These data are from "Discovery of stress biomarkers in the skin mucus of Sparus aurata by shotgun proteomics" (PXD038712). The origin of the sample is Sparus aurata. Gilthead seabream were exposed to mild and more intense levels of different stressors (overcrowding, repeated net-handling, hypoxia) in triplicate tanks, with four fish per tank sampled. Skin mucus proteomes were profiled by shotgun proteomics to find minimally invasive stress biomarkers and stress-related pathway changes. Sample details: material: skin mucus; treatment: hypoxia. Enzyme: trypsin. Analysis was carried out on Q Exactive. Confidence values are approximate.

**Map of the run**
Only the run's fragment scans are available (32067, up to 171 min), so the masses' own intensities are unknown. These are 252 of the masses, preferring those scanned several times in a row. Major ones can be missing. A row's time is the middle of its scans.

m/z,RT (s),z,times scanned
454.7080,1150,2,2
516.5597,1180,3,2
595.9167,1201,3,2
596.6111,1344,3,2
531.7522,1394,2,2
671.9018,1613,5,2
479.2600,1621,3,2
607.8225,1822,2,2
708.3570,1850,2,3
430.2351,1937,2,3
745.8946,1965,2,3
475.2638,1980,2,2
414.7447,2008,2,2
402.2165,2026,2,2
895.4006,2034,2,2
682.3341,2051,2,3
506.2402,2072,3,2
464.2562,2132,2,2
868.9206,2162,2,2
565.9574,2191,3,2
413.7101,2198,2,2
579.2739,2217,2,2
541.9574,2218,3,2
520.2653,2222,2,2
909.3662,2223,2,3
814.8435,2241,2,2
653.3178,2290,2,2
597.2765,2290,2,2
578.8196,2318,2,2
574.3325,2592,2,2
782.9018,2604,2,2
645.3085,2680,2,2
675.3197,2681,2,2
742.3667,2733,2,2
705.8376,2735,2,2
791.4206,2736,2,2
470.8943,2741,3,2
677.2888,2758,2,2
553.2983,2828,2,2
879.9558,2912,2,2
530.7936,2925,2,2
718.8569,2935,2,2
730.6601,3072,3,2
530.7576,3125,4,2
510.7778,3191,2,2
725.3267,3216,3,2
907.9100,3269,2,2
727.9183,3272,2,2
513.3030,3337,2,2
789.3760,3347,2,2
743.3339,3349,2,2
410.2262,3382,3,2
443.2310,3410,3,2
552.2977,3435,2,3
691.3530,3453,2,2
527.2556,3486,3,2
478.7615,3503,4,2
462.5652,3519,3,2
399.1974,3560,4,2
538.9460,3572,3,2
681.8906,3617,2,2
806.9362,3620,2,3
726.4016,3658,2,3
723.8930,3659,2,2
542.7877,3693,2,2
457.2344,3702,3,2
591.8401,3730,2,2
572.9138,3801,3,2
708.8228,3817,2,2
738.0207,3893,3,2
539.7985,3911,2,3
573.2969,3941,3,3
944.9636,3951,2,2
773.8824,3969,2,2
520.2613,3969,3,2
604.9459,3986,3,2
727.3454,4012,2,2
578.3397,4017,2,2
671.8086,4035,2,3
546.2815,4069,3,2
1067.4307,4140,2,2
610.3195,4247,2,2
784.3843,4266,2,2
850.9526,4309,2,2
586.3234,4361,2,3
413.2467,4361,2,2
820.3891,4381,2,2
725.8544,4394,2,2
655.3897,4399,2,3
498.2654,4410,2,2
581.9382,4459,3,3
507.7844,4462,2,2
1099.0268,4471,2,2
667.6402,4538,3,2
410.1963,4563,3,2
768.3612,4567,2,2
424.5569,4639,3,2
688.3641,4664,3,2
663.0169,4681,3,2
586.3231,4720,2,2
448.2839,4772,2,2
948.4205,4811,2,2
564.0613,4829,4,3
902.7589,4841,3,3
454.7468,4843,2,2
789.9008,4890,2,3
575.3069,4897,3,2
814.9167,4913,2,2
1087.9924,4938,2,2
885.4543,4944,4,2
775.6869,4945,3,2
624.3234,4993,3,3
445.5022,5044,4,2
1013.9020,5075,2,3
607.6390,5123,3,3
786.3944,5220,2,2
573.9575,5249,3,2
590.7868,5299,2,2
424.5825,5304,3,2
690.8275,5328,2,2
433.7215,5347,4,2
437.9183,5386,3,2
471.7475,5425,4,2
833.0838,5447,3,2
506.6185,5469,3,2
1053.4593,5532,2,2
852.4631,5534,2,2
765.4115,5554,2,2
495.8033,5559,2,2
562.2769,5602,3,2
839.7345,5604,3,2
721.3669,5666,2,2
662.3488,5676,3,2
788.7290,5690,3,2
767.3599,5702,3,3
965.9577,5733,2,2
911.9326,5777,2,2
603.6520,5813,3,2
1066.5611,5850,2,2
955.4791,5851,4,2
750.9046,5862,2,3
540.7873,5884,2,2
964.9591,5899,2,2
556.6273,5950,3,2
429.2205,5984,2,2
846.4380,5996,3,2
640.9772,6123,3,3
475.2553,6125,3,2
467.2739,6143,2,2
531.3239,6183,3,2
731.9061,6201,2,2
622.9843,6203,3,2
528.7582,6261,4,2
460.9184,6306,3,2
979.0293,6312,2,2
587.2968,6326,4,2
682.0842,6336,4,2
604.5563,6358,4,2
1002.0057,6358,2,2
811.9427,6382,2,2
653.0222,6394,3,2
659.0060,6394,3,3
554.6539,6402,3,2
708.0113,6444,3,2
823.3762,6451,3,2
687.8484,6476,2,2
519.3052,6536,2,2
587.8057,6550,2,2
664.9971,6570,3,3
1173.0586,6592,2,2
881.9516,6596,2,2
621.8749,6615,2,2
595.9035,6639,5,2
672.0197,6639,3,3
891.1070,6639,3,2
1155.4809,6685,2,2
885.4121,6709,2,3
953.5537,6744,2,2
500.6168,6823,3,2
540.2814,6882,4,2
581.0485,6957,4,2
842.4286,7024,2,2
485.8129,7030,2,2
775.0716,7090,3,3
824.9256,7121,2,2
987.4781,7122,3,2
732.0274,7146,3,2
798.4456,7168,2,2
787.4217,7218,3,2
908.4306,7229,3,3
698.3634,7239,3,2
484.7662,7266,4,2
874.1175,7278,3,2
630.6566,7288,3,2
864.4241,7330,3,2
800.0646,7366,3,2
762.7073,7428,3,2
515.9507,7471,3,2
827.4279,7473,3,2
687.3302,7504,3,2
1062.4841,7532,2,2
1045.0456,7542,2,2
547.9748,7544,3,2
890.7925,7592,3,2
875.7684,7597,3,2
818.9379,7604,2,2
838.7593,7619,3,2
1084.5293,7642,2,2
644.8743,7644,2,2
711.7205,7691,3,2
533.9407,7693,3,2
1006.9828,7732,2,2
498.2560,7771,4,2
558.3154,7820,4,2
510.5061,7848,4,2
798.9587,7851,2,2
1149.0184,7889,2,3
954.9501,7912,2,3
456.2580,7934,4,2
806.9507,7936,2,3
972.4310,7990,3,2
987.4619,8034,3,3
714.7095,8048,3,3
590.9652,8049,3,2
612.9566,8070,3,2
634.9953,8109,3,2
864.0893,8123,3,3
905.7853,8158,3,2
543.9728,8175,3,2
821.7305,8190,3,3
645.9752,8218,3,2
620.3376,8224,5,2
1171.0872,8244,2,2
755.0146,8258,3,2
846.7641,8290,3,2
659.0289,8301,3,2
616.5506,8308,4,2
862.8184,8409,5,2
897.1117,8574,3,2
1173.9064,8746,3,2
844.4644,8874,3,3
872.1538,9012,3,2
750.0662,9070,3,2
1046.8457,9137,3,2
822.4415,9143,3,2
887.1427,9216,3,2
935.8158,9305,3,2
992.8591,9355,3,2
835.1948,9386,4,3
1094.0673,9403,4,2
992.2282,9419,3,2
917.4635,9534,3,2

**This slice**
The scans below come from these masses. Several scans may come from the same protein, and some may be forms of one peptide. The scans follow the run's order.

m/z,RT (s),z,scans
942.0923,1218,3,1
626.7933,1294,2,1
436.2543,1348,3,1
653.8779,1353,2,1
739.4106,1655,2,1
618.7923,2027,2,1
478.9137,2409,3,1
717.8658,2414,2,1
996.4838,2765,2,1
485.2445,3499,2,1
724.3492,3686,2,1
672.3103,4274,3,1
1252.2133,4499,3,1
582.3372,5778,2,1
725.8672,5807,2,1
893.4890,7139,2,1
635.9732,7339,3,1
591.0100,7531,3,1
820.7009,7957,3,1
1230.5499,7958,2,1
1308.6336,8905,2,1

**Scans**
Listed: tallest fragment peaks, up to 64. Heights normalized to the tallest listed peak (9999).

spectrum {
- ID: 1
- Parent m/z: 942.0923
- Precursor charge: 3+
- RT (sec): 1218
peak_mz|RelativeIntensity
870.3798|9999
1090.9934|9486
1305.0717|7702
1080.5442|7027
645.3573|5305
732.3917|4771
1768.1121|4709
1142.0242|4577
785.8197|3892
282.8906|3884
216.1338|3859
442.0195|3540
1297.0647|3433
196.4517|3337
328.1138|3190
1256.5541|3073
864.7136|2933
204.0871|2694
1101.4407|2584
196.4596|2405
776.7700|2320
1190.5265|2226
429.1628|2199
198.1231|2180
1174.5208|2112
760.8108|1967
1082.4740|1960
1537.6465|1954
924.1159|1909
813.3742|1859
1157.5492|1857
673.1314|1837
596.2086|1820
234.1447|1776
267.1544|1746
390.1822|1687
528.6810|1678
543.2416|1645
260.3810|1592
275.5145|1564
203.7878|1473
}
Possible sequences:
1. SKPDDTPSDSNQSQQEPNHSPSVQSK (good)
From: Kinesin family member 13B (KIF13B, A0A671XLT9)
Matched peaks: 198.1231 b2-H2O | 216.1338 b2 | 234.1447 y2 | 328.1138 int. PDD | 429.1628 int. PDDT | 543.2416 b5 | 645.3573 y6 | 732.3917 y7 | 870.3798 y24+++ | 1080.5442 y10 | 1082.4740 y20-NH3++ | 1090.9934 y20++ | 1190.5265 y22-NH3++ | 1256.5541 y23++ | 1305.0717 y24++

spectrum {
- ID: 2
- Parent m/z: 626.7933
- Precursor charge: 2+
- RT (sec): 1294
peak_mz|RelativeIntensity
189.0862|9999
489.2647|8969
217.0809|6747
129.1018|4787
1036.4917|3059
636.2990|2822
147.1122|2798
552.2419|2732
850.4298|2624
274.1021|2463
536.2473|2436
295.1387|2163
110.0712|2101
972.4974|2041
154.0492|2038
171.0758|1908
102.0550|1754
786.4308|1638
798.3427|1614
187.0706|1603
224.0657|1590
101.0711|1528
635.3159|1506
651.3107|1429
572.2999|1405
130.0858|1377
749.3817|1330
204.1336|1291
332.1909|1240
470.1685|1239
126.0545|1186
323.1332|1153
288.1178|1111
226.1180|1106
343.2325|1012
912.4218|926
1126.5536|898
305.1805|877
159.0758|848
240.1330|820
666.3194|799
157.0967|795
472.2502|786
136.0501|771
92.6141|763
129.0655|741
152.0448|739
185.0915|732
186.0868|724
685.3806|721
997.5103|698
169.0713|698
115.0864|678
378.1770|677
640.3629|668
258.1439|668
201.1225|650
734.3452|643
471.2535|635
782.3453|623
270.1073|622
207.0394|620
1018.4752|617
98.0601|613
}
Possible sequences:
1. SEGETIM[Oxidation]PSTGK (good)
From: Coatomer subunit delta (ARCN1, A0A671UKN7)
Matched peaks: 102.0550 imm. E | 129.1018 y1-H2O | 130.0858 y1-NH3 | 147.1122 y1 | 157.0967 int. PS-CO | 159.0758 int. TG | 185.0915 int. PS | 187.0706 int. EG | 189.0862 a2 | 204.1336 y2 | 217.0809 b2 | 270.1073 int. GET-H2O | 274.1021 b3 | 288.1178 int. GET | 305.1805 y3 | 471.2535 y5-H2O | 489.2647 y5 | 572.2999 y6-CH4SO | 636.2990 y6 | 685.3806 y7-CH4SO | 749.3817 y7 | 786.4308 y8-CH4SO | 850.4298 y8 | 972.4974 y10-CH4SO | 1018.4752 y10-H2O | 1036.4917 y10

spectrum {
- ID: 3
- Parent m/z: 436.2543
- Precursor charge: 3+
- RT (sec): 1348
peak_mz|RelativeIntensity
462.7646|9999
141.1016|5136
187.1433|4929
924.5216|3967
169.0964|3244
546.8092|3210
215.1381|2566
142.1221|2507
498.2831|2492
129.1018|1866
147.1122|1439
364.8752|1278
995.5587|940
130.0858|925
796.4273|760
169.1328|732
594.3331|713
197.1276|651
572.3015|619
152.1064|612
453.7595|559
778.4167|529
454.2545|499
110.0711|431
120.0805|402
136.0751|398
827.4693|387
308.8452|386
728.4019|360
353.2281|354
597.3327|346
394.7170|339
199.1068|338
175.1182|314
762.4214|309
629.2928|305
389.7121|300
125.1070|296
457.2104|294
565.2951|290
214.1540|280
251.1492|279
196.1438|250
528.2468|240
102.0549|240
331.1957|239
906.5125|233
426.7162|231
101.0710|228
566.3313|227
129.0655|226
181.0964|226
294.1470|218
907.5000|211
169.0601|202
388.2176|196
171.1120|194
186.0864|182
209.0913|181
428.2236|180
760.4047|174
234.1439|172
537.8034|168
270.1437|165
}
Possible sequences:
1. ITPAPVRPSGPSK (firm)
From: Coatomer subunit delta (ARCN1, A0A671UKN7)
Matched peaks: 129.1018 y1-H2O | 130.0858 y1-NH3 | 141.1016 int. PA-CO | 147.1122 y1 | 169.0964 int. PA | 171.1120 int. TP-CO | 181.0964 int. TP-H2O | 187.1433 a2 | 197.1276 b2-H2O | 199.1068 int. TP | 215.1381 b2 | 234.1439 y2 | 270.1437 int. TPA | 331.1957 y3 | 353.2281 int. PVR | 364.8752 y11+++ | 388.2176 y4 | 453.7595 y9-H2O++ | 454.2545 y9-NH3++ | 462.7646 y9++ | 498.2831 y10++ | 537.8034 y11-H2O++ | 546.8092 y11++ | 572.3015 y6 | 594.3331 int. PVRPSG | 597.3327 y12++ | 728.4019 y7 | 827.4693 y8 | 906.5125 y9-H2O | 907.5000 y9-NH3 | 924.5216 y9 | 995.5587 y10

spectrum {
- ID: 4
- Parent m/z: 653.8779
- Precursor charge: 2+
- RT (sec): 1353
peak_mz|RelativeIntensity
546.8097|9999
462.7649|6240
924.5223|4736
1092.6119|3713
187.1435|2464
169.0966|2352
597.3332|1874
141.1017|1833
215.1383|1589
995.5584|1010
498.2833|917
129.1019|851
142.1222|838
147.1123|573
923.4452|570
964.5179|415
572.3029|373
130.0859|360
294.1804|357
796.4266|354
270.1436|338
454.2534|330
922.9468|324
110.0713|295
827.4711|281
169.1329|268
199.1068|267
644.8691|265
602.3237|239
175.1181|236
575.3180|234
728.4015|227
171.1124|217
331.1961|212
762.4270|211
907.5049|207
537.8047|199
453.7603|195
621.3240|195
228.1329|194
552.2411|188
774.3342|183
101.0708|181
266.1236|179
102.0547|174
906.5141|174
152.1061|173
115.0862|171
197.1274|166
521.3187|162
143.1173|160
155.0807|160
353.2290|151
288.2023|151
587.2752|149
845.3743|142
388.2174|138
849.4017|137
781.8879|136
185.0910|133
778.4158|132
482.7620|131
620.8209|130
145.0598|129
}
Same neutral mass as scan 3, at another charge and at about the same time. The peaks in common include scan 3's y7, y8, y9, y9++, y10, y10++, y11++ and y12++.
Possible sequences:
1. ITPAPVRPSGPSK (firm)
From: Coatomer subunit delta (ARCN1, A0A671UKN7)
Matched peaks: 129.1019 y1-H2O | 130.0859 y1-NH3 | 141.1017 int. PA-CO | 145.0598 int. SG | 147.1123 y1 | 155.0807 int. GP | 169.0966 int. PA | 171.1124 int. TP-CO | 185.0910 int. PS | 187.1435 a2 | 197.1274 b2-H2O | 199.1068 int. TP | 215.1383 b2 | 270.1436 int. TPA | 294.1804 b3-H2O | 331.1961 y3 | 353.2290 int. PVR | 388.2174 y4 | 453.7603 y9-H2O++ | 454.2534 y9-NH3++ | 462.7649 y9++ | 498.2833 y10++ | 521.3187 int. PAPVR | 537.8047 y11-H2O++ | 546.8097 y11++ | 572.3029 y6 | 597.3332 y12++ | 644.8691 parent-H2O++ | 728.4015 y7 | 827.4711 y8 | 906.5141 y9-H2O | 924.5223 y9 | 995.5584 y10 | 1092.6119 y11

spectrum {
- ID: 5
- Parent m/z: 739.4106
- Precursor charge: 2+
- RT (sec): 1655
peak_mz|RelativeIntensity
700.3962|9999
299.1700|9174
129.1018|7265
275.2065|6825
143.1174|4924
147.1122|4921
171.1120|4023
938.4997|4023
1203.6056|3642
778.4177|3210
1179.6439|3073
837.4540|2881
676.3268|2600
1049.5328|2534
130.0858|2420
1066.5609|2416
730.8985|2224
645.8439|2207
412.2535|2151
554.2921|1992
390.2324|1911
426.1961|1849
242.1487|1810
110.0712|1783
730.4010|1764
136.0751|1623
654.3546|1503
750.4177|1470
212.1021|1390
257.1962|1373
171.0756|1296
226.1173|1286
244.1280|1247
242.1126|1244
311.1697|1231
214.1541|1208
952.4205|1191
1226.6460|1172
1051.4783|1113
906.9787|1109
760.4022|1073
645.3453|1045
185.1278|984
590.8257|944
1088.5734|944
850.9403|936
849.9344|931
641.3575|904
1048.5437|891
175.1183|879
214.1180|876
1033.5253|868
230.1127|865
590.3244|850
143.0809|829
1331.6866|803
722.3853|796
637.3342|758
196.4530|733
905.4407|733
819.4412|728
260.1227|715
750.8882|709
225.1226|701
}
Possible sequences:
1. GLQLQTHPNVDKK (firm)
From: Coatomer subunit delta (ARCN1, A0A671UKN7)
Matched peaks: 110.0712 imm. H | 129.1018 y1-H2O | 130.0858 y1-NH3 | 143.1174 a2 | 147.1122 y1 | 171.1120 b2 | 212.1021 int. PN | 214.1180 int. NV | 214.1541 int. LQ-CO | 230.1127 int. QT | 242.1487 int. LQ | 244.1280 int. DK | 257.1962 y2-H2O | 275.2065 y2 | 299.1700 b3 | 311.1697 int. PNV | 390.2324 y3 | 412.2535 b4 | 426.1961 int. PNVD | 554.2921 int. PNVDK | 590.3244 y10++ | 590.8257 y10++ iso1 | 641.3575 b6 | 645.3453 y11-H2O++ | 645.8439 y11-NH3++ | 654.3546 y11++ | 700.3962 y6 | 730.4010 parent-H2O++ | 730.8985 parent-NH3++ | 750.4177 a7 | 760.4022 b7-H2O | 778.4177 b7 | 819.4412 y7-H2O | 837.4540 y7 | 938.4997 y8 | 1048.5437 y9-H2O | 1049.5328 y9-NH3 | 1066.5609 y9 | 1088.5734 b10 | 1179.6439 y10 | 1203.6056 b11

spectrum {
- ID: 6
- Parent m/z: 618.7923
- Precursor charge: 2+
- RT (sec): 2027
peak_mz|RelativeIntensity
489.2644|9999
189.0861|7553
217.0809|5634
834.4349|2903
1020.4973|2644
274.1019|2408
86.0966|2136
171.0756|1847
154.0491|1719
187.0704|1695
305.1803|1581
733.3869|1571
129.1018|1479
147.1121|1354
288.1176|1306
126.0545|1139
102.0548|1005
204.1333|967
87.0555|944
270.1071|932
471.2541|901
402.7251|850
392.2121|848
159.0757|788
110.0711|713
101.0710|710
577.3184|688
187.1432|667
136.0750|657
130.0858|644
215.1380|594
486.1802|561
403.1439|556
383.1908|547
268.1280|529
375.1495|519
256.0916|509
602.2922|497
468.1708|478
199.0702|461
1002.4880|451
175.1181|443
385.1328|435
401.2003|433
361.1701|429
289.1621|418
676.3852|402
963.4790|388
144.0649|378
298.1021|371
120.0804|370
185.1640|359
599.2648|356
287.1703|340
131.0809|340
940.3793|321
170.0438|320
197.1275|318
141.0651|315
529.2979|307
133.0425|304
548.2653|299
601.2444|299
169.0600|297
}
Relative to scan 2, the neutral mass is about 16.00 Da lighter. The peaks in common include scan 2's b2, b3, y1, y2, y3 and y5. Moved by the same mass: scan 2's y7 to 733.3869, y8 to 834.4349, y10 to 1020.4973.
Possible sequences:
1. SEGETIMPSTGK (firm)
From: Coatomer subunit delta (ARCN1, A0A671UKN7)
Matched peaks: 86.0966 imm. L/I | 102.0548 imm. E | 129.1018 y1-H2O | 130.0858 y1-NH3 | 131.0809 int. TG-CO | 141.0651 int. TG-H2O | 147.1121 y1 | 159.0757 int. TG | 169.0600 int. EG-H2O | 187.0704 int. EG | 187.1432 int. TI-CO | 189.0861 a2 | 197.1275 int. TI-H2O | 199.0702 b2-H2O | 204.1333 y2 | 215.1380 int. TI | 217.0809 b2 | 256.0916 b3-H2O | 270.1071 int. GET-H2O | 274.1019 b3 | 287.1703 y3-H2O | 288.1176 int. GET | 305.1803 y3 | 375.1495 a4 | 385.1328 b4-H2O | 392.2121 y4 | 401.2003 int. GETI | 403.1439 b4 | 471.2541 y5-H2O | 486.1802 b5-H2O | 489.2644 y5 | 599.2648 b6-H2O | 602.2922 y6-H2O | 733.3869 y7 | 834.4349 y8 | 963.4790 y9 | 1002.4880 y10-H2O | 1020.4973 y10

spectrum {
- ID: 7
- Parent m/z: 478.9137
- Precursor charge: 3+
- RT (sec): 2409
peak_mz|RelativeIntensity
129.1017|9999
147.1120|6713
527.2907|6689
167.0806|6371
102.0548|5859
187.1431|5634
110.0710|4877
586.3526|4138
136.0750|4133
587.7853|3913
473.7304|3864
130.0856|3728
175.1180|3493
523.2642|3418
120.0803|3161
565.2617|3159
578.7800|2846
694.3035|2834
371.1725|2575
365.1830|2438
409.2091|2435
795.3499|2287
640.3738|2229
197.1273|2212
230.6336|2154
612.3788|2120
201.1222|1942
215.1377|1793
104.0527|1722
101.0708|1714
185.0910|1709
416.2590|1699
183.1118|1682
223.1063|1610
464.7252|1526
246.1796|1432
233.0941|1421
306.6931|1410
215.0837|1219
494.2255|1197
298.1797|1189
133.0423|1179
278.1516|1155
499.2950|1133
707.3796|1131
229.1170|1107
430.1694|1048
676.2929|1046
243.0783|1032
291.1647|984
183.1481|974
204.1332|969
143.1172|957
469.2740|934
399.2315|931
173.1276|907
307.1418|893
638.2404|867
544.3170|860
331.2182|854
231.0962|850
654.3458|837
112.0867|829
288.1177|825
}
Possible sequences:
1. LREQLTEAESMK (firm)
From: Kinesin family member 13B (KIF13B, A0A671XLT9)
Matched peaks: 101.0708 imm. Q | 102.0548 imm. E | 104.0527 imm. M | 112.0867 imm. R-NH3 | 129.1017 y1-H2O | 130.0856 y1-NH3 | 147.1120 y1 | 278.1516 y2 | 288.1177 int. AES | 365.1830 y3 | 399.2315 b3 | 494.2255 y4 | 499.2950 a4 | 527.2907 b4 | 565.2617 y5 | 612.3788 a5 | 640.3738 b5 | 676.2929 y6-H2O | 694.3035 y6 | 795.3499 y7

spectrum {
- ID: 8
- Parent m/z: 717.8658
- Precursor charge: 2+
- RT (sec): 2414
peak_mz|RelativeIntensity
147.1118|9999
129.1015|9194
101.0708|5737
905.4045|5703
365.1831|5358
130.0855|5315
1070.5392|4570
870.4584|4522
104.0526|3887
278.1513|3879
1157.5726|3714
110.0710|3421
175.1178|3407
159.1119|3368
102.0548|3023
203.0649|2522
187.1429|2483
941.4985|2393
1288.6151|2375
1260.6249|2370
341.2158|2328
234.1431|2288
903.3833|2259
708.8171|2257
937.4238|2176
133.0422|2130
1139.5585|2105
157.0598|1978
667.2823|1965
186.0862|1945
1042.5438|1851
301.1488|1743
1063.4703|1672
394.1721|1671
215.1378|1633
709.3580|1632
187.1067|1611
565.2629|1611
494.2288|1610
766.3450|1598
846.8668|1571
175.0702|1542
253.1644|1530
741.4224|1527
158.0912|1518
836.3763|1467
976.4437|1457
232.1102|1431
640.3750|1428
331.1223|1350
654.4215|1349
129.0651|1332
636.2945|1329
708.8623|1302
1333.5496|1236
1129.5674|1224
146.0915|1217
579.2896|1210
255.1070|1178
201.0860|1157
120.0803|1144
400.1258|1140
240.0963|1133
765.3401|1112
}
The same neutral mass as scan 7, in a different charge state and at about the same time. The peaks in common include scan 7's b5, y1, y2, y3, y4 and y5.
Possible sequences:
1. LREQLTEAESMK (firm)
From: Kinesin family member 13B (KIF13B, A0A671XLT9)
Matched peaks: 101.0708 imm. Q | 102.0548 imm. E | 104.0526 imm. M | 129.1015 y1-H2O | 130.0855 y1-NH3 | 147.1118 y1 | 253.1644 b2-NH3 | 278.1513 y2 | 365.1831 y3 | 494.2288 y4 | 565.2629 y5 | 579.2896 b10++ | 636.2945 b11-NH3++ | 640.3750 b5 | 708.8623 parent-H2O++ | 709.3580 parent-NH3++ | 741.4224 b6 | 870.4584 b7 | 941.4985 b8 | 1042.5438 a9 | 1070.5392 b9 | 1139.5585 b10-H2O | 1157.5726 b10 | 1260.6249 a11 | 1288.6151 b11
Likely also present: SDQQC[Carbamidomethyl]VVSDGHTAEELC[Carbamidomethyl]SK, 3+, precursor 717.31. Ions: 203.0649 b2 | 234.1431 y2 | 331.1223 b3 | 394.1721 y3 | 765.3401 y6 | 836.3763 y7 | 937.4238 y8

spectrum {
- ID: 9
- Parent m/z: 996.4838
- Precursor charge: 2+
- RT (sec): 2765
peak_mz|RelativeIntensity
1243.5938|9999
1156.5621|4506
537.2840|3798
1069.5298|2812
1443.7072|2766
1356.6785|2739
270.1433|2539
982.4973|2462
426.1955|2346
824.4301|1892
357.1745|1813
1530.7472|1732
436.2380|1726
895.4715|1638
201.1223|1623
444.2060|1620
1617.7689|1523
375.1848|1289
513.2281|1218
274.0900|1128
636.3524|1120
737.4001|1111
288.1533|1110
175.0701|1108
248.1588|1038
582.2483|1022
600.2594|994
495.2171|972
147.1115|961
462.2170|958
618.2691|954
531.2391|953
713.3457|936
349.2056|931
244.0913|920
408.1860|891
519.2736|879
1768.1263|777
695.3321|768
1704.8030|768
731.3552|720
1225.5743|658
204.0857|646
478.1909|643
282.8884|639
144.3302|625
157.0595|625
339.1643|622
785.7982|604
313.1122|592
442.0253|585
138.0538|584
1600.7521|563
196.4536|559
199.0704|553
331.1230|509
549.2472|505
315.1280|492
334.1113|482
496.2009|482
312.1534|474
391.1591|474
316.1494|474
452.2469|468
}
Possible sequences: unidentified

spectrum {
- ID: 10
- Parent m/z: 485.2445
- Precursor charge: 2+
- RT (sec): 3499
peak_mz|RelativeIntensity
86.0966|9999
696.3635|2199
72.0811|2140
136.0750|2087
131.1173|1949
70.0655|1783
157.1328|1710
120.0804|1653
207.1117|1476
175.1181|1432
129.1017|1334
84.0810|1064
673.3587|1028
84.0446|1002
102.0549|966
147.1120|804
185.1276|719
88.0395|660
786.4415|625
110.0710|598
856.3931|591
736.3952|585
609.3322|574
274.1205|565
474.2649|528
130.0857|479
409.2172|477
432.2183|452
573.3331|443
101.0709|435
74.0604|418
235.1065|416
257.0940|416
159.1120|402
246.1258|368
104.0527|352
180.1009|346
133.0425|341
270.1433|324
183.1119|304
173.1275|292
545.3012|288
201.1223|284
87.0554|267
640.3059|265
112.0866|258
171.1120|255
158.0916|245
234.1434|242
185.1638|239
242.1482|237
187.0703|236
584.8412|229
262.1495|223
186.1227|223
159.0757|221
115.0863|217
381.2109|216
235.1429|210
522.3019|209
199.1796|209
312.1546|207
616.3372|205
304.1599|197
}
Possible sequences:
1. LC[Carbamidomethyl]SSLFSR (firm)
From: Kinesin family member 13B (KIF13B, A0A671XLT9)
Matched peaks: 86.0966 imm. L/I | 112.0866 imm. R-NH3 | 120.0804 imm. F | 133.0425 imm. C(cam) | 158.0916 y1-NH3 | 175.1181 y1 | 246.1258 a2 | 262.1495 y2 | 274.1205 b2 | 409.2172 y3 | 522.3019 y4 | 609.3322 y5 | 696.3635 y6 | 856.3931 y7

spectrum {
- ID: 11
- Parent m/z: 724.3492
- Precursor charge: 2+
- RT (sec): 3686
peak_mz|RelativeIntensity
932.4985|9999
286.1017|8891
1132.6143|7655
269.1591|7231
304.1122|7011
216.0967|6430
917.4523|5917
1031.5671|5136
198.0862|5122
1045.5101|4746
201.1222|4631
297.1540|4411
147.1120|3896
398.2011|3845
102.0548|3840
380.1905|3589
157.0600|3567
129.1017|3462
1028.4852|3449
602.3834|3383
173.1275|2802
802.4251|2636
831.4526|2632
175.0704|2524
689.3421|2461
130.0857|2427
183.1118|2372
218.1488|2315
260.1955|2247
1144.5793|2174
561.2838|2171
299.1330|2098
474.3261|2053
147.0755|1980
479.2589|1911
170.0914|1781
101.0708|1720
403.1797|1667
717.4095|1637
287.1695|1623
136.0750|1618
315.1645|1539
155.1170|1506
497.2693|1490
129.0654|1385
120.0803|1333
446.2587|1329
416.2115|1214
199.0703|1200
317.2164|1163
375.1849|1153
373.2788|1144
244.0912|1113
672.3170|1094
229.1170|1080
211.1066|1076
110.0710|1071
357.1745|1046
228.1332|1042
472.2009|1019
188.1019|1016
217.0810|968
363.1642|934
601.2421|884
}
Possible sequences:
1. SSEVQDLQDEVAK (firm)
From: Epidermal growth factor receptor pathway substrate 15 (EPS15, A0A671VFY9)
Matched peaks: 101.0708 imm. Q | 102.0548 imm. E | 129.1017 y1-H2O | 130.0857 y1-NH3 | 147.0755 a2 | 147.1120 y1 | 157.0600 b2-H2O | 175.0704 b2 | 201.1222 y2-NH3 | 218.1488 y2 | 286.1017 b3-H2O | 304.1122 b3 | 317.2164 y3 | 357.1745 int. EVQ | 375.1849 a4 | 403.1797 b4 | 446.2587 y4 | 472.2009 int. EVQD | 561.2838 y5 | 672.3170 y6-NH3 | 689.3421 y6 | 802.4251 y7 | 917.4523 y8 | 1028.4852 y9-NH3 | 1045.5101 y9 | 1144.5793 y10
Likely also present: GGTVTVTNDGATILK, 2+, precursor 723.89. Ions: 216.0967 b3 | 260.1955 y2 | 315.1645 b4 | 373.2788 y3 | 416.2115 b5 | 474.3261 y4 | 602.3834 y6 | 717.4095 y7 | 831.4526 y8 | 932.4985 y9 | 1031.5671 y10 | 1132.6143 y11

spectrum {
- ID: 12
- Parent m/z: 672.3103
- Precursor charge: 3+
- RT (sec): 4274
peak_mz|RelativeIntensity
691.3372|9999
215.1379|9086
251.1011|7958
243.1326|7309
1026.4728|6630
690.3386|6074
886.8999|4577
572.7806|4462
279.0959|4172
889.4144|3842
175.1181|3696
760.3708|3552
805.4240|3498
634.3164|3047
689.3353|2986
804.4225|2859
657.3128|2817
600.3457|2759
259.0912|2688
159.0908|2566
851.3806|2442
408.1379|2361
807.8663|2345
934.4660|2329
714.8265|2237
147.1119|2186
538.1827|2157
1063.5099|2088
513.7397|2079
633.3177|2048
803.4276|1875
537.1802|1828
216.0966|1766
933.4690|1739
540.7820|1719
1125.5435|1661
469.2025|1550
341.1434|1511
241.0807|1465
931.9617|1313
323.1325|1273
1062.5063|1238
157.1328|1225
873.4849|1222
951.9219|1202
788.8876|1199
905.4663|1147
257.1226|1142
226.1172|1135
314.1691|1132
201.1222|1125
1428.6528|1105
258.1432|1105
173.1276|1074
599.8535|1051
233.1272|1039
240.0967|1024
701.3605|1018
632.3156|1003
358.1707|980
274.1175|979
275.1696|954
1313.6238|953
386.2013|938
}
Possible sequences:
1. LEASWDSTVHEC[Carbamidomethyl]PQLSR (good)
From: Kinesin family member 13B (KIF13B, A0A671XLT9)
Matched peaks: 159.0908 imm. W | 175.1181 y1 | 215.1379 a2 | 243.1326 b2 | 314.1691 b3 | 513.7397 y8++ | 600.3457 y5 | 657.3128 y11++ | 714.8265 y12++ | 760.3708 y6 | 807.8663 y13++ | 851.3806 y14++ | 886.8999 y15++ | 889.4144 y7 | 1026.4728 y8 | 1125.5435 y9 | 1313.6238 y11 | 1428.6528 y12

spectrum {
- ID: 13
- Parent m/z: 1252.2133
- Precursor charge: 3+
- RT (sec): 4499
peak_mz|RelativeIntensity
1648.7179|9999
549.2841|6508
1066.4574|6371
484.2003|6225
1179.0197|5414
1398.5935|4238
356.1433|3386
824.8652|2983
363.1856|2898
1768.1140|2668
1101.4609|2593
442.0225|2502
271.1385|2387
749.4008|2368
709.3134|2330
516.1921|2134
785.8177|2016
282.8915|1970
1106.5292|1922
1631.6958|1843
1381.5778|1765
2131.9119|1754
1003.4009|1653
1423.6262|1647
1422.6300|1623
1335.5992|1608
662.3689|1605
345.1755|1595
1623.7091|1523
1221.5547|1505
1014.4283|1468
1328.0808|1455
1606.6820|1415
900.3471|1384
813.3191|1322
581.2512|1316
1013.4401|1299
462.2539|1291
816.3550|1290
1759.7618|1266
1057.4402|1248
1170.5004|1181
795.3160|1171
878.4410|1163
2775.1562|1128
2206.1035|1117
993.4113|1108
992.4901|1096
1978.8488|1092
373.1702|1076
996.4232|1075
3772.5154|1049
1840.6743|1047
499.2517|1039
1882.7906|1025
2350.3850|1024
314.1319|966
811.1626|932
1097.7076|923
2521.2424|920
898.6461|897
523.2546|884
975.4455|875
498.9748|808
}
Possible sequences:
1. AAQLDSPTDDSPAEPQPEEQPESNDNNESLSVESK (firm)
From: Uncharacterized protein (ppp4r1l, A0A671U3J2)
Matched peaks: 271.1385 b3 | 314.1319 int. PTD | 345.1755 y3-H2O | 356.1433 int. PEE | 363.1856 y3 | 462.2539 y4 | 484.2003 int. QPEE | 499.2517 b5 | 516.1921 int. PTDDS | 549.2841 y5 | 581.2512 int. PQPEE | 662.3689 y6 | 709.3134 int. PQPEEQ | 749.4008 y7 | 816.3550 y15-NH3++ | 824.8652 y15++ | 878.4410 y8 | 992.4901 y9 | 996.4232 b10-H2O | 1014.4283 b10 | 1066.4574 y19++ | 1101.4609 b11 | 1106.5292 y10 | 1170.5004 y21-NH3++ | 1179.0197 y21++ | 1221.5547 y11 | 1335.5992 y12 | 1381.5778 b14-NH3 | 1398.5935 b14 | 1422.6300 y13 | 1423.6262 y13 iso1 | 1606.6820 b16-NH3 | 1623.7091 b16 | 1631.6958 y15-NH3 | 1648.7179 y15 | 1759.7618 y16-NH3 | 1978.8488 b19 | 2131.9119 y19

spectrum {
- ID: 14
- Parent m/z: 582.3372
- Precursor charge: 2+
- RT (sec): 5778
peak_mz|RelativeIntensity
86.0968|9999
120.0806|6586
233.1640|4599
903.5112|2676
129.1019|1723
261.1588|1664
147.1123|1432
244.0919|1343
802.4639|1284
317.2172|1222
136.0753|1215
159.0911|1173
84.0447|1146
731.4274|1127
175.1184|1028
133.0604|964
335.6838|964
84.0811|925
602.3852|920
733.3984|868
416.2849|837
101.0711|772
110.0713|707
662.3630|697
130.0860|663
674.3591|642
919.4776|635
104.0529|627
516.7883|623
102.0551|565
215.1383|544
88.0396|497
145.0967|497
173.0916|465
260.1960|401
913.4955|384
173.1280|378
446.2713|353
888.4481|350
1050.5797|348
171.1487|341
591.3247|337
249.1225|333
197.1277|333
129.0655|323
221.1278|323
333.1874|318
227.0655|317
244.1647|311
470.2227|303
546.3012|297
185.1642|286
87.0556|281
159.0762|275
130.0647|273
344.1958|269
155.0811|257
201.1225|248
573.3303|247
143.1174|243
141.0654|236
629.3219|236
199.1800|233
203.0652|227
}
Possible sequences:
1. LFTAESVVGLK (firm)
From: Coatomer subunit delta (ARCN1, A0A671UKN7)
Matched peaks: 84.0447 imm. E-H2O | 84.0811 imm. K-NH3 | 86.0968 imm. L/I | 102.0551 imm. E | 120.0806 imm. F | 129.1019 y1-H2O | 130.0860 y1-NH3 | 145.0967 int. TA-CO | 147.1123 y1 | 155.0811 int. TA-H2O | 173.0916 int. TA | 221.1278 int. FT-CO | 233.1640 a2 | 249.1225 int. FT | 260.1960 y2 | 261.1588 b2 | 317.2172 y3 | 344.1958 b3-H2O | 416.2849 y4 | 516.7883 y10-H2O++ | 573.3303 parent-H2O++ | 602.3852 y6 | 731.4274 y7 | 802.4639 y8 | 903.5112 y9 | 1050.5797 y10
Likely also present: RLFEQLAGADQAISAR, 3+, precursor 582.65. Ions: 175.1184 y1 | 333.1874 y3 | 446.2713 y4 | 546.3012 b4 | 674.3591 b5 | 888.4481 y9

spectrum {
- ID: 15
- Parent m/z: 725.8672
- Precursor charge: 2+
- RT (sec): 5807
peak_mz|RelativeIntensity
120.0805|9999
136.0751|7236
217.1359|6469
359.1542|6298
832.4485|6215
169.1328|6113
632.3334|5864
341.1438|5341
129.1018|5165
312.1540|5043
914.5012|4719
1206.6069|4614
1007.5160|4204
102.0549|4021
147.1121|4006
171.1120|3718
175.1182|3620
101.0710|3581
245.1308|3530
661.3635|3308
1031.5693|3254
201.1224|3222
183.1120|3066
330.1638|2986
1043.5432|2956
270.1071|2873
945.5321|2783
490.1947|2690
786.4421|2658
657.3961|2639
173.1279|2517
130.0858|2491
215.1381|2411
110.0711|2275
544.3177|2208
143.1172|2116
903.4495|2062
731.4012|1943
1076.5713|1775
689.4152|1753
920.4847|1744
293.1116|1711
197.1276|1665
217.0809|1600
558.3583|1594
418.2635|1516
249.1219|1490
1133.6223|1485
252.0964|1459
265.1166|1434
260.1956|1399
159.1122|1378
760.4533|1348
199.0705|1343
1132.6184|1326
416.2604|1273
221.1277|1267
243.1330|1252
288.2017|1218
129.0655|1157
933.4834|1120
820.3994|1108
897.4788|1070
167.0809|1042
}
Possible sequences:
1. LMYEQELQQLR (good)
From: Kinesin family member 13B (KIF13B, A0A671XLT9)
Matched peaks: 101.0710 imm. Q | 102.0549 imm. E | 136.0751 imm. Y | 175.1182 y1 | 217.1359 a2 | 245.1308 b2 | 288.2017 y2 | 416.2604 y3 | 544.3177 y4 | 657.3961 y5 | 786.4421 y6 | 897.4788 y7-NH3 | 914.5012 y7 | 1043.5432 y8 | 1206.6069 y9
Likely also present: LSEISC[Carbamidomethyl]ASLASALK, 2+, precursor 725.39. Ions: 147.1121 y1 | 201.1224 b2 | 260.1956 y2 | 330.1638 b3 | 418.2635 y4 | 689.4152 y7 | 760.4533 y8 | 920.4847 y9 | 1007.5160 y10

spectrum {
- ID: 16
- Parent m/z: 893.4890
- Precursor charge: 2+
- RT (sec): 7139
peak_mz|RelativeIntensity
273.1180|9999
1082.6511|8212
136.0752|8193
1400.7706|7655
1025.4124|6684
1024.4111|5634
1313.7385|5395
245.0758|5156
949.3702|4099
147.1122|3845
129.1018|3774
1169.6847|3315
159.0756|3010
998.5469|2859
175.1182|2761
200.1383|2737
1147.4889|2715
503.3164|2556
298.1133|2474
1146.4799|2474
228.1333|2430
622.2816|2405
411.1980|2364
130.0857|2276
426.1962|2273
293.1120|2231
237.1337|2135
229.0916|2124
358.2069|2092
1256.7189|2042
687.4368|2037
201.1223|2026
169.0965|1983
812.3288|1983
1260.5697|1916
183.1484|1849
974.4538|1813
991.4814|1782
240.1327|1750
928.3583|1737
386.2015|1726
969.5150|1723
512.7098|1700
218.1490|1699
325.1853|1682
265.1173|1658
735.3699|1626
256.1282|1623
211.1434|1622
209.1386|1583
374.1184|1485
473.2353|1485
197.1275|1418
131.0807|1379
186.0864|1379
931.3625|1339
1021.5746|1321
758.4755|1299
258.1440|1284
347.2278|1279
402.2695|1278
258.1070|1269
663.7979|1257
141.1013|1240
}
Possible sequences:
1. SANLSGSSPNLAALTALAK (firm)
From: Kinesin family member 13B (KIF13B, A0A671XLT9)
Matched peaks: 129.1018 y1-H2O | 130.0857 y1-NH3 | 131.0807 a2 | 147.1122 y1 | 159.0756 b2 | 200.1383 y2-H2O | 201.1223 y2-NH3 | 218.1490 y2 | 240.1327 int. LSG-H2O | 258.1440 int. LSG | 273.1180 b3 | 325.1853 int. PNL | 358.2069 a4 | 386.2015 b4 | 402.2695 y4 | 473.2353 b5 | 503.3164 y5 | 687.4368 y7 | 758.4755 y8 | 1082.6511 y11 | 1169.6847 y12 | 1256.7189 y13 | 1313.7385 y14 | 1400.7706 y15

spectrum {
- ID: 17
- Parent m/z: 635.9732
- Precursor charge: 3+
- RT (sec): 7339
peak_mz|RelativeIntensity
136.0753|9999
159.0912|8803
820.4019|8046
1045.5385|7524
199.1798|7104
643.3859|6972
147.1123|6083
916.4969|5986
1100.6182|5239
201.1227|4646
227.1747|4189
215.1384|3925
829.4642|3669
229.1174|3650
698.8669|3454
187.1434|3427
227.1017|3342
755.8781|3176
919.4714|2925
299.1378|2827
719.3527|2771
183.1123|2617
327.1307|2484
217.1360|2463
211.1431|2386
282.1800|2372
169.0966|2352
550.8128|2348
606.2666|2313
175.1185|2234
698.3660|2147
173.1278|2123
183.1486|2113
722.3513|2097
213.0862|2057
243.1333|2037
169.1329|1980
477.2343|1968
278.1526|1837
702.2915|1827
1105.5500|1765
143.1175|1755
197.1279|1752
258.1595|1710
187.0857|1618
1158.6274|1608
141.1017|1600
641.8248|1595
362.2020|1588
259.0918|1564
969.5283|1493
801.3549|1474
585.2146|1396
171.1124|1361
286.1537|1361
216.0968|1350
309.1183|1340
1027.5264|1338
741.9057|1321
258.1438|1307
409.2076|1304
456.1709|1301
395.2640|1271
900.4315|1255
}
Possible sequences:
1. ESQEEVVWVTLEDSQK (firm)
From: Acylamino-acid-releasing enzyme (apeh, A0A671UZN5)
Matched peaks: 147.1123 y1 | 159.0912 imm. W | 258.1438 y2-NH3 | 327.1307 b3-H2O | 362.2020 y3 | 456.1709 b4-H2O | 477.2343 y4 | 585.2146 b5-H2O | 606.2666 y5 | 702.2915 b6 | 719.3527 y6 | 801.3549 b7 | 820.4019 y7 | 919.4714 y8 | 1105.5500 y9

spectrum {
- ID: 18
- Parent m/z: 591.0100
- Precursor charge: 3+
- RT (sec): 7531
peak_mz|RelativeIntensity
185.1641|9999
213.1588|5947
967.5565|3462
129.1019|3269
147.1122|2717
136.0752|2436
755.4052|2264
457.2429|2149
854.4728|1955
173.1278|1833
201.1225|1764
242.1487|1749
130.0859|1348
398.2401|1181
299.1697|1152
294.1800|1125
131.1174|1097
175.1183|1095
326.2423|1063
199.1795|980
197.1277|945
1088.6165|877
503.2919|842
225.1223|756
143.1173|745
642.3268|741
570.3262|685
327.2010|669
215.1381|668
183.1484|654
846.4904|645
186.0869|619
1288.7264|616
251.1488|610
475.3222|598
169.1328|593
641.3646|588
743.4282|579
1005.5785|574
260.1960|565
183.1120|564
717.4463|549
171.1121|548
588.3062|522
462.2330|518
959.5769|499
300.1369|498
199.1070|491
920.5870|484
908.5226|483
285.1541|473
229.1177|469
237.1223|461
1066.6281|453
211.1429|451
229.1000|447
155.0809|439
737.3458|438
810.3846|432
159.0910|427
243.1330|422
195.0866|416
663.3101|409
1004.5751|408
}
Possible sequences:
1. LQLQTVELELESLKK (good)
From: Mitotic spindle assembly checkpoint protein MAD1 (MAD1L1, A0A671TQT7)
Matched peaks: 129.1019 y1-H2O | 130.0859 y1-NH3 | 147.1122 y1 | 225.1223 b2-NH3 | 242.1487 b2 | 475.3222 y4 | 717.4463 y6 | 846.4904 y7 | 959.5769 y8 | 1088.6165 y9 | 1288.7264 y11

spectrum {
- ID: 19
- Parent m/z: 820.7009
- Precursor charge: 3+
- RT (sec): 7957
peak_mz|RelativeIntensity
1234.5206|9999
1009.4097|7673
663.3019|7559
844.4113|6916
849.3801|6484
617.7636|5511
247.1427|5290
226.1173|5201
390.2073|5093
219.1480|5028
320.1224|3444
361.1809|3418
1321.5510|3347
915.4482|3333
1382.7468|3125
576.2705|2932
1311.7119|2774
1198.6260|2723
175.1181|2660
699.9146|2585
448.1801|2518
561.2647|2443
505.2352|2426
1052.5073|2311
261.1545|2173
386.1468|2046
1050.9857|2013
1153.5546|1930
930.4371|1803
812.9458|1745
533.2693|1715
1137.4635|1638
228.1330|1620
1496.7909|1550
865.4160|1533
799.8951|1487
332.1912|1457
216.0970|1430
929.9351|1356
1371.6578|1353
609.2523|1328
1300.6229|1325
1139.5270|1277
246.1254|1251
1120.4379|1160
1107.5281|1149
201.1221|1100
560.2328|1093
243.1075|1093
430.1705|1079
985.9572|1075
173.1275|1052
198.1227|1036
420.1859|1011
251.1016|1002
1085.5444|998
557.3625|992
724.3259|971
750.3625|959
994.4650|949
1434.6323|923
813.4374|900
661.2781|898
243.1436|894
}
Possible sequences:
1. DGFAGIYSSQLSPQC[Carbamidomethyl]WSADSQR (firm)
From: Acylamino-acid-releasing enzyme (apeh, A0A671UZN5)
Matched peaks: 173.1275 int. LS-CO | 175.1181 y1 | 198.1227 int. PQ-CO | 201.1221 int. LS | 216.0970 int. SQ | 226.1173 int. PQ | 251.1016 int. YS | 320.1224 b3 | 386.1468 int. PQC[Carbamidomethyl] | 390.2073 y3 | 420.1859 a5 | 430.1705 b5-H2O | 448.1801 b5 | 505.2352 y4 | 533.2693 a6 | 560.2328 y9-H2O++ | 561.2647 b6 | 576.2705 y5 | 609.2523 y10-NH3++ | 617.7636 y10++ | 661.2781 y11++ | 663.3019 y6 | 724.3259 b7 | 849.3801 y7 | 1009.4097 y8 | 1120.4379 y9-NH3 | 1137.4635 y9 | 1139.5270 b11 | 1234.5206 y10 | 1321.5510 y11 | 1434.6323 y12

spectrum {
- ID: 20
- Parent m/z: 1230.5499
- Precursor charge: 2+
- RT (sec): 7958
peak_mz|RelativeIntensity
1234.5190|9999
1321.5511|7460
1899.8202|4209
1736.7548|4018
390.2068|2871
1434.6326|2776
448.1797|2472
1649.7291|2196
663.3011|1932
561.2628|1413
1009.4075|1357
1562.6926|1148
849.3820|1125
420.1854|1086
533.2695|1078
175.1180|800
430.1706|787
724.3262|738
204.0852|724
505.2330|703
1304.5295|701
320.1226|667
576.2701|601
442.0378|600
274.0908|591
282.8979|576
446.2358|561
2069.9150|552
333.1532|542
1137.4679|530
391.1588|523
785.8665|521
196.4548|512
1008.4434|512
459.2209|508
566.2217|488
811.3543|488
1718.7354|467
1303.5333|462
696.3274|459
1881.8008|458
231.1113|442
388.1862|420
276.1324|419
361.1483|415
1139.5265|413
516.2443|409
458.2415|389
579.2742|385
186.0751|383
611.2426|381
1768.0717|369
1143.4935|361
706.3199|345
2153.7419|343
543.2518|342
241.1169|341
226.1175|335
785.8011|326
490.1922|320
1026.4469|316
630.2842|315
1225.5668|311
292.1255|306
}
The same neutral mass as scan 19, in a different charge state and at about the same time. Recurring here: that scan's y5, y6, y7, y8, y9, y10, y11 and y12.
Possible sequences:
1. DGFAGIYSSQLSPQC[Carbamidomethyl]WSADSQR (firm)
From: Acylamino-acid-releasing enzyme (apeh, A0A671UZN5)
Matched peaks: 175.1180 y1 | 226.1175 int. PQ | 276.1324 int. GFA | 292.1255 a3 | 320.1226 b3 | 333.1532 int. GFAG | 390.2068 y3 | 391.1588 b4 | 420.1854 a5 | 430.1706 b5-H2O | 448.1797 b5 | 505.2330 y4 | 533.2695 a6 | 543.2518 b6-H2O | 561.2628 b6 | 576.2701 y5 | 663.3011 y6 | 696.3274 a7 | 706.3199 b7-H2O | 724.3262 b7 | 811.3543 b8 | 849.3820 y7 | 1008.4434 b10-H2O | 1009.4075 y8 | 1026.4469 b10 | 1137.4679 y9 | 1139.5265 b11 | 1234.5190 y10 | 1303.5333 y11-H2O | 1304.5295 y11-NH3 | 1321.5511 y11 | 1434.6326 y12 | 1562.6926 y13 | 1649.7291 y14 | 1718.7354 y15-H2O | 1736.7548 y15 | 1881.8008 y16-H2O | 1899.8202 y16 | 2069.9150 y18

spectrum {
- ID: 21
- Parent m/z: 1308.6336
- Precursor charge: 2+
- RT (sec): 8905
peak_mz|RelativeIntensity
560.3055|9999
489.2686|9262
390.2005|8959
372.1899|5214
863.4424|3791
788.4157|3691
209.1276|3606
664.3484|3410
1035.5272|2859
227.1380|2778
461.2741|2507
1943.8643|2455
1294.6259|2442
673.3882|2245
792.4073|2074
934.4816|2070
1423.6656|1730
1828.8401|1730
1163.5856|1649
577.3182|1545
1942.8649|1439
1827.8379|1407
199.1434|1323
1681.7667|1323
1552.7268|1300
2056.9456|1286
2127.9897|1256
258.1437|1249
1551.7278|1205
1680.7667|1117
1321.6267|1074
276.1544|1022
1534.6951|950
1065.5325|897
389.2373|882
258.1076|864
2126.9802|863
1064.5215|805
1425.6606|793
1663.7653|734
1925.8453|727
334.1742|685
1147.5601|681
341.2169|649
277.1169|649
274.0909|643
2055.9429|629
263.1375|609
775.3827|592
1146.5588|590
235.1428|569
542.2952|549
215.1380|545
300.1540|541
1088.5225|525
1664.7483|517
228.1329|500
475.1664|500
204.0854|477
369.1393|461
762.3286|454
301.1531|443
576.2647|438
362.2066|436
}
Possible sequences: not identified

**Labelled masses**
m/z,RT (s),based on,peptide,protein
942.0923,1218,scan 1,SKPDDTPSDSNQSQQEPNHSPSVQSK,KIF13B
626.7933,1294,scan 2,SEGETIM[Oxidation]PSTGK,ARCN1
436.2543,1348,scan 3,ITPAPVRPSGPSK,ARCN1
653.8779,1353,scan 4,ITPAPVRPSGPSK,ARCN1
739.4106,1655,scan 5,GLQLQTHPNVDKK,ARCN1
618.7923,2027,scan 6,SEGETIMPSTGK,ARCN1
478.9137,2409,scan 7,LREQLTEAESMK,KIF13B
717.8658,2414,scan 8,LREQLTEAESMK,KIF13B
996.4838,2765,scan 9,no label,-
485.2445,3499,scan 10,LC[Carbamidomethyl]SSLFSR,KIF13B
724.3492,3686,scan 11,SSEVQDLQDEVAK,EPS15
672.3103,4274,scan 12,LEASWDSTVHEC[Carbamidomethyl]PQLSR,KIF13B
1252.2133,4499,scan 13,AAQLDSPTDDSPAEPQPEEQPESNDNNESLSVESK,ppp4r1l
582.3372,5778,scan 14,LFTAESVVGLK,ARCN1
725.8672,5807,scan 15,LMYEQELQQLR,KIF13B
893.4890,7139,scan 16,SANLSGSSPNLAALTALAK,KIF13B
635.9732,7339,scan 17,ESQEEVVWVTLEDSQK,apeh
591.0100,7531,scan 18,LQLQTVELELESLKK,MAD1L1
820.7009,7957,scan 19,DGFAGIYSSQLSPQC[Carbamidomethyl]WSADSQR,apeh
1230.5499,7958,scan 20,DGFAGIYSSQLSPQC[Carbamidomethyl]WSADSQR,apeh
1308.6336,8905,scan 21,no label,-

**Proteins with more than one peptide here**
- Scans 1, 7, 8, 10, 12, 15 and 16: 6 peptides of Kinesin family member 13B (KIF13B, A0A671XLT9). These scans cover residues 131-138, 383-394, 636-646, 1235-1251, 1632-1657 and 2011-2029 of its 2050 residues.
- Scans 2, 3, 4, 5, 6 and 14: 4 peptides of Coatomer subunit delta (ARCN1, A0A671UKN7). These scans cover residues 224-236, 256-267 and 335-358 of its 522 residues.
- Scans 17, 19 and 20: 2 peptides of Acylamino-acid-releasing enzyme (apeh, A0A671UZN5). These scans cover residues 374-395 and 462-477 of its 752 residues.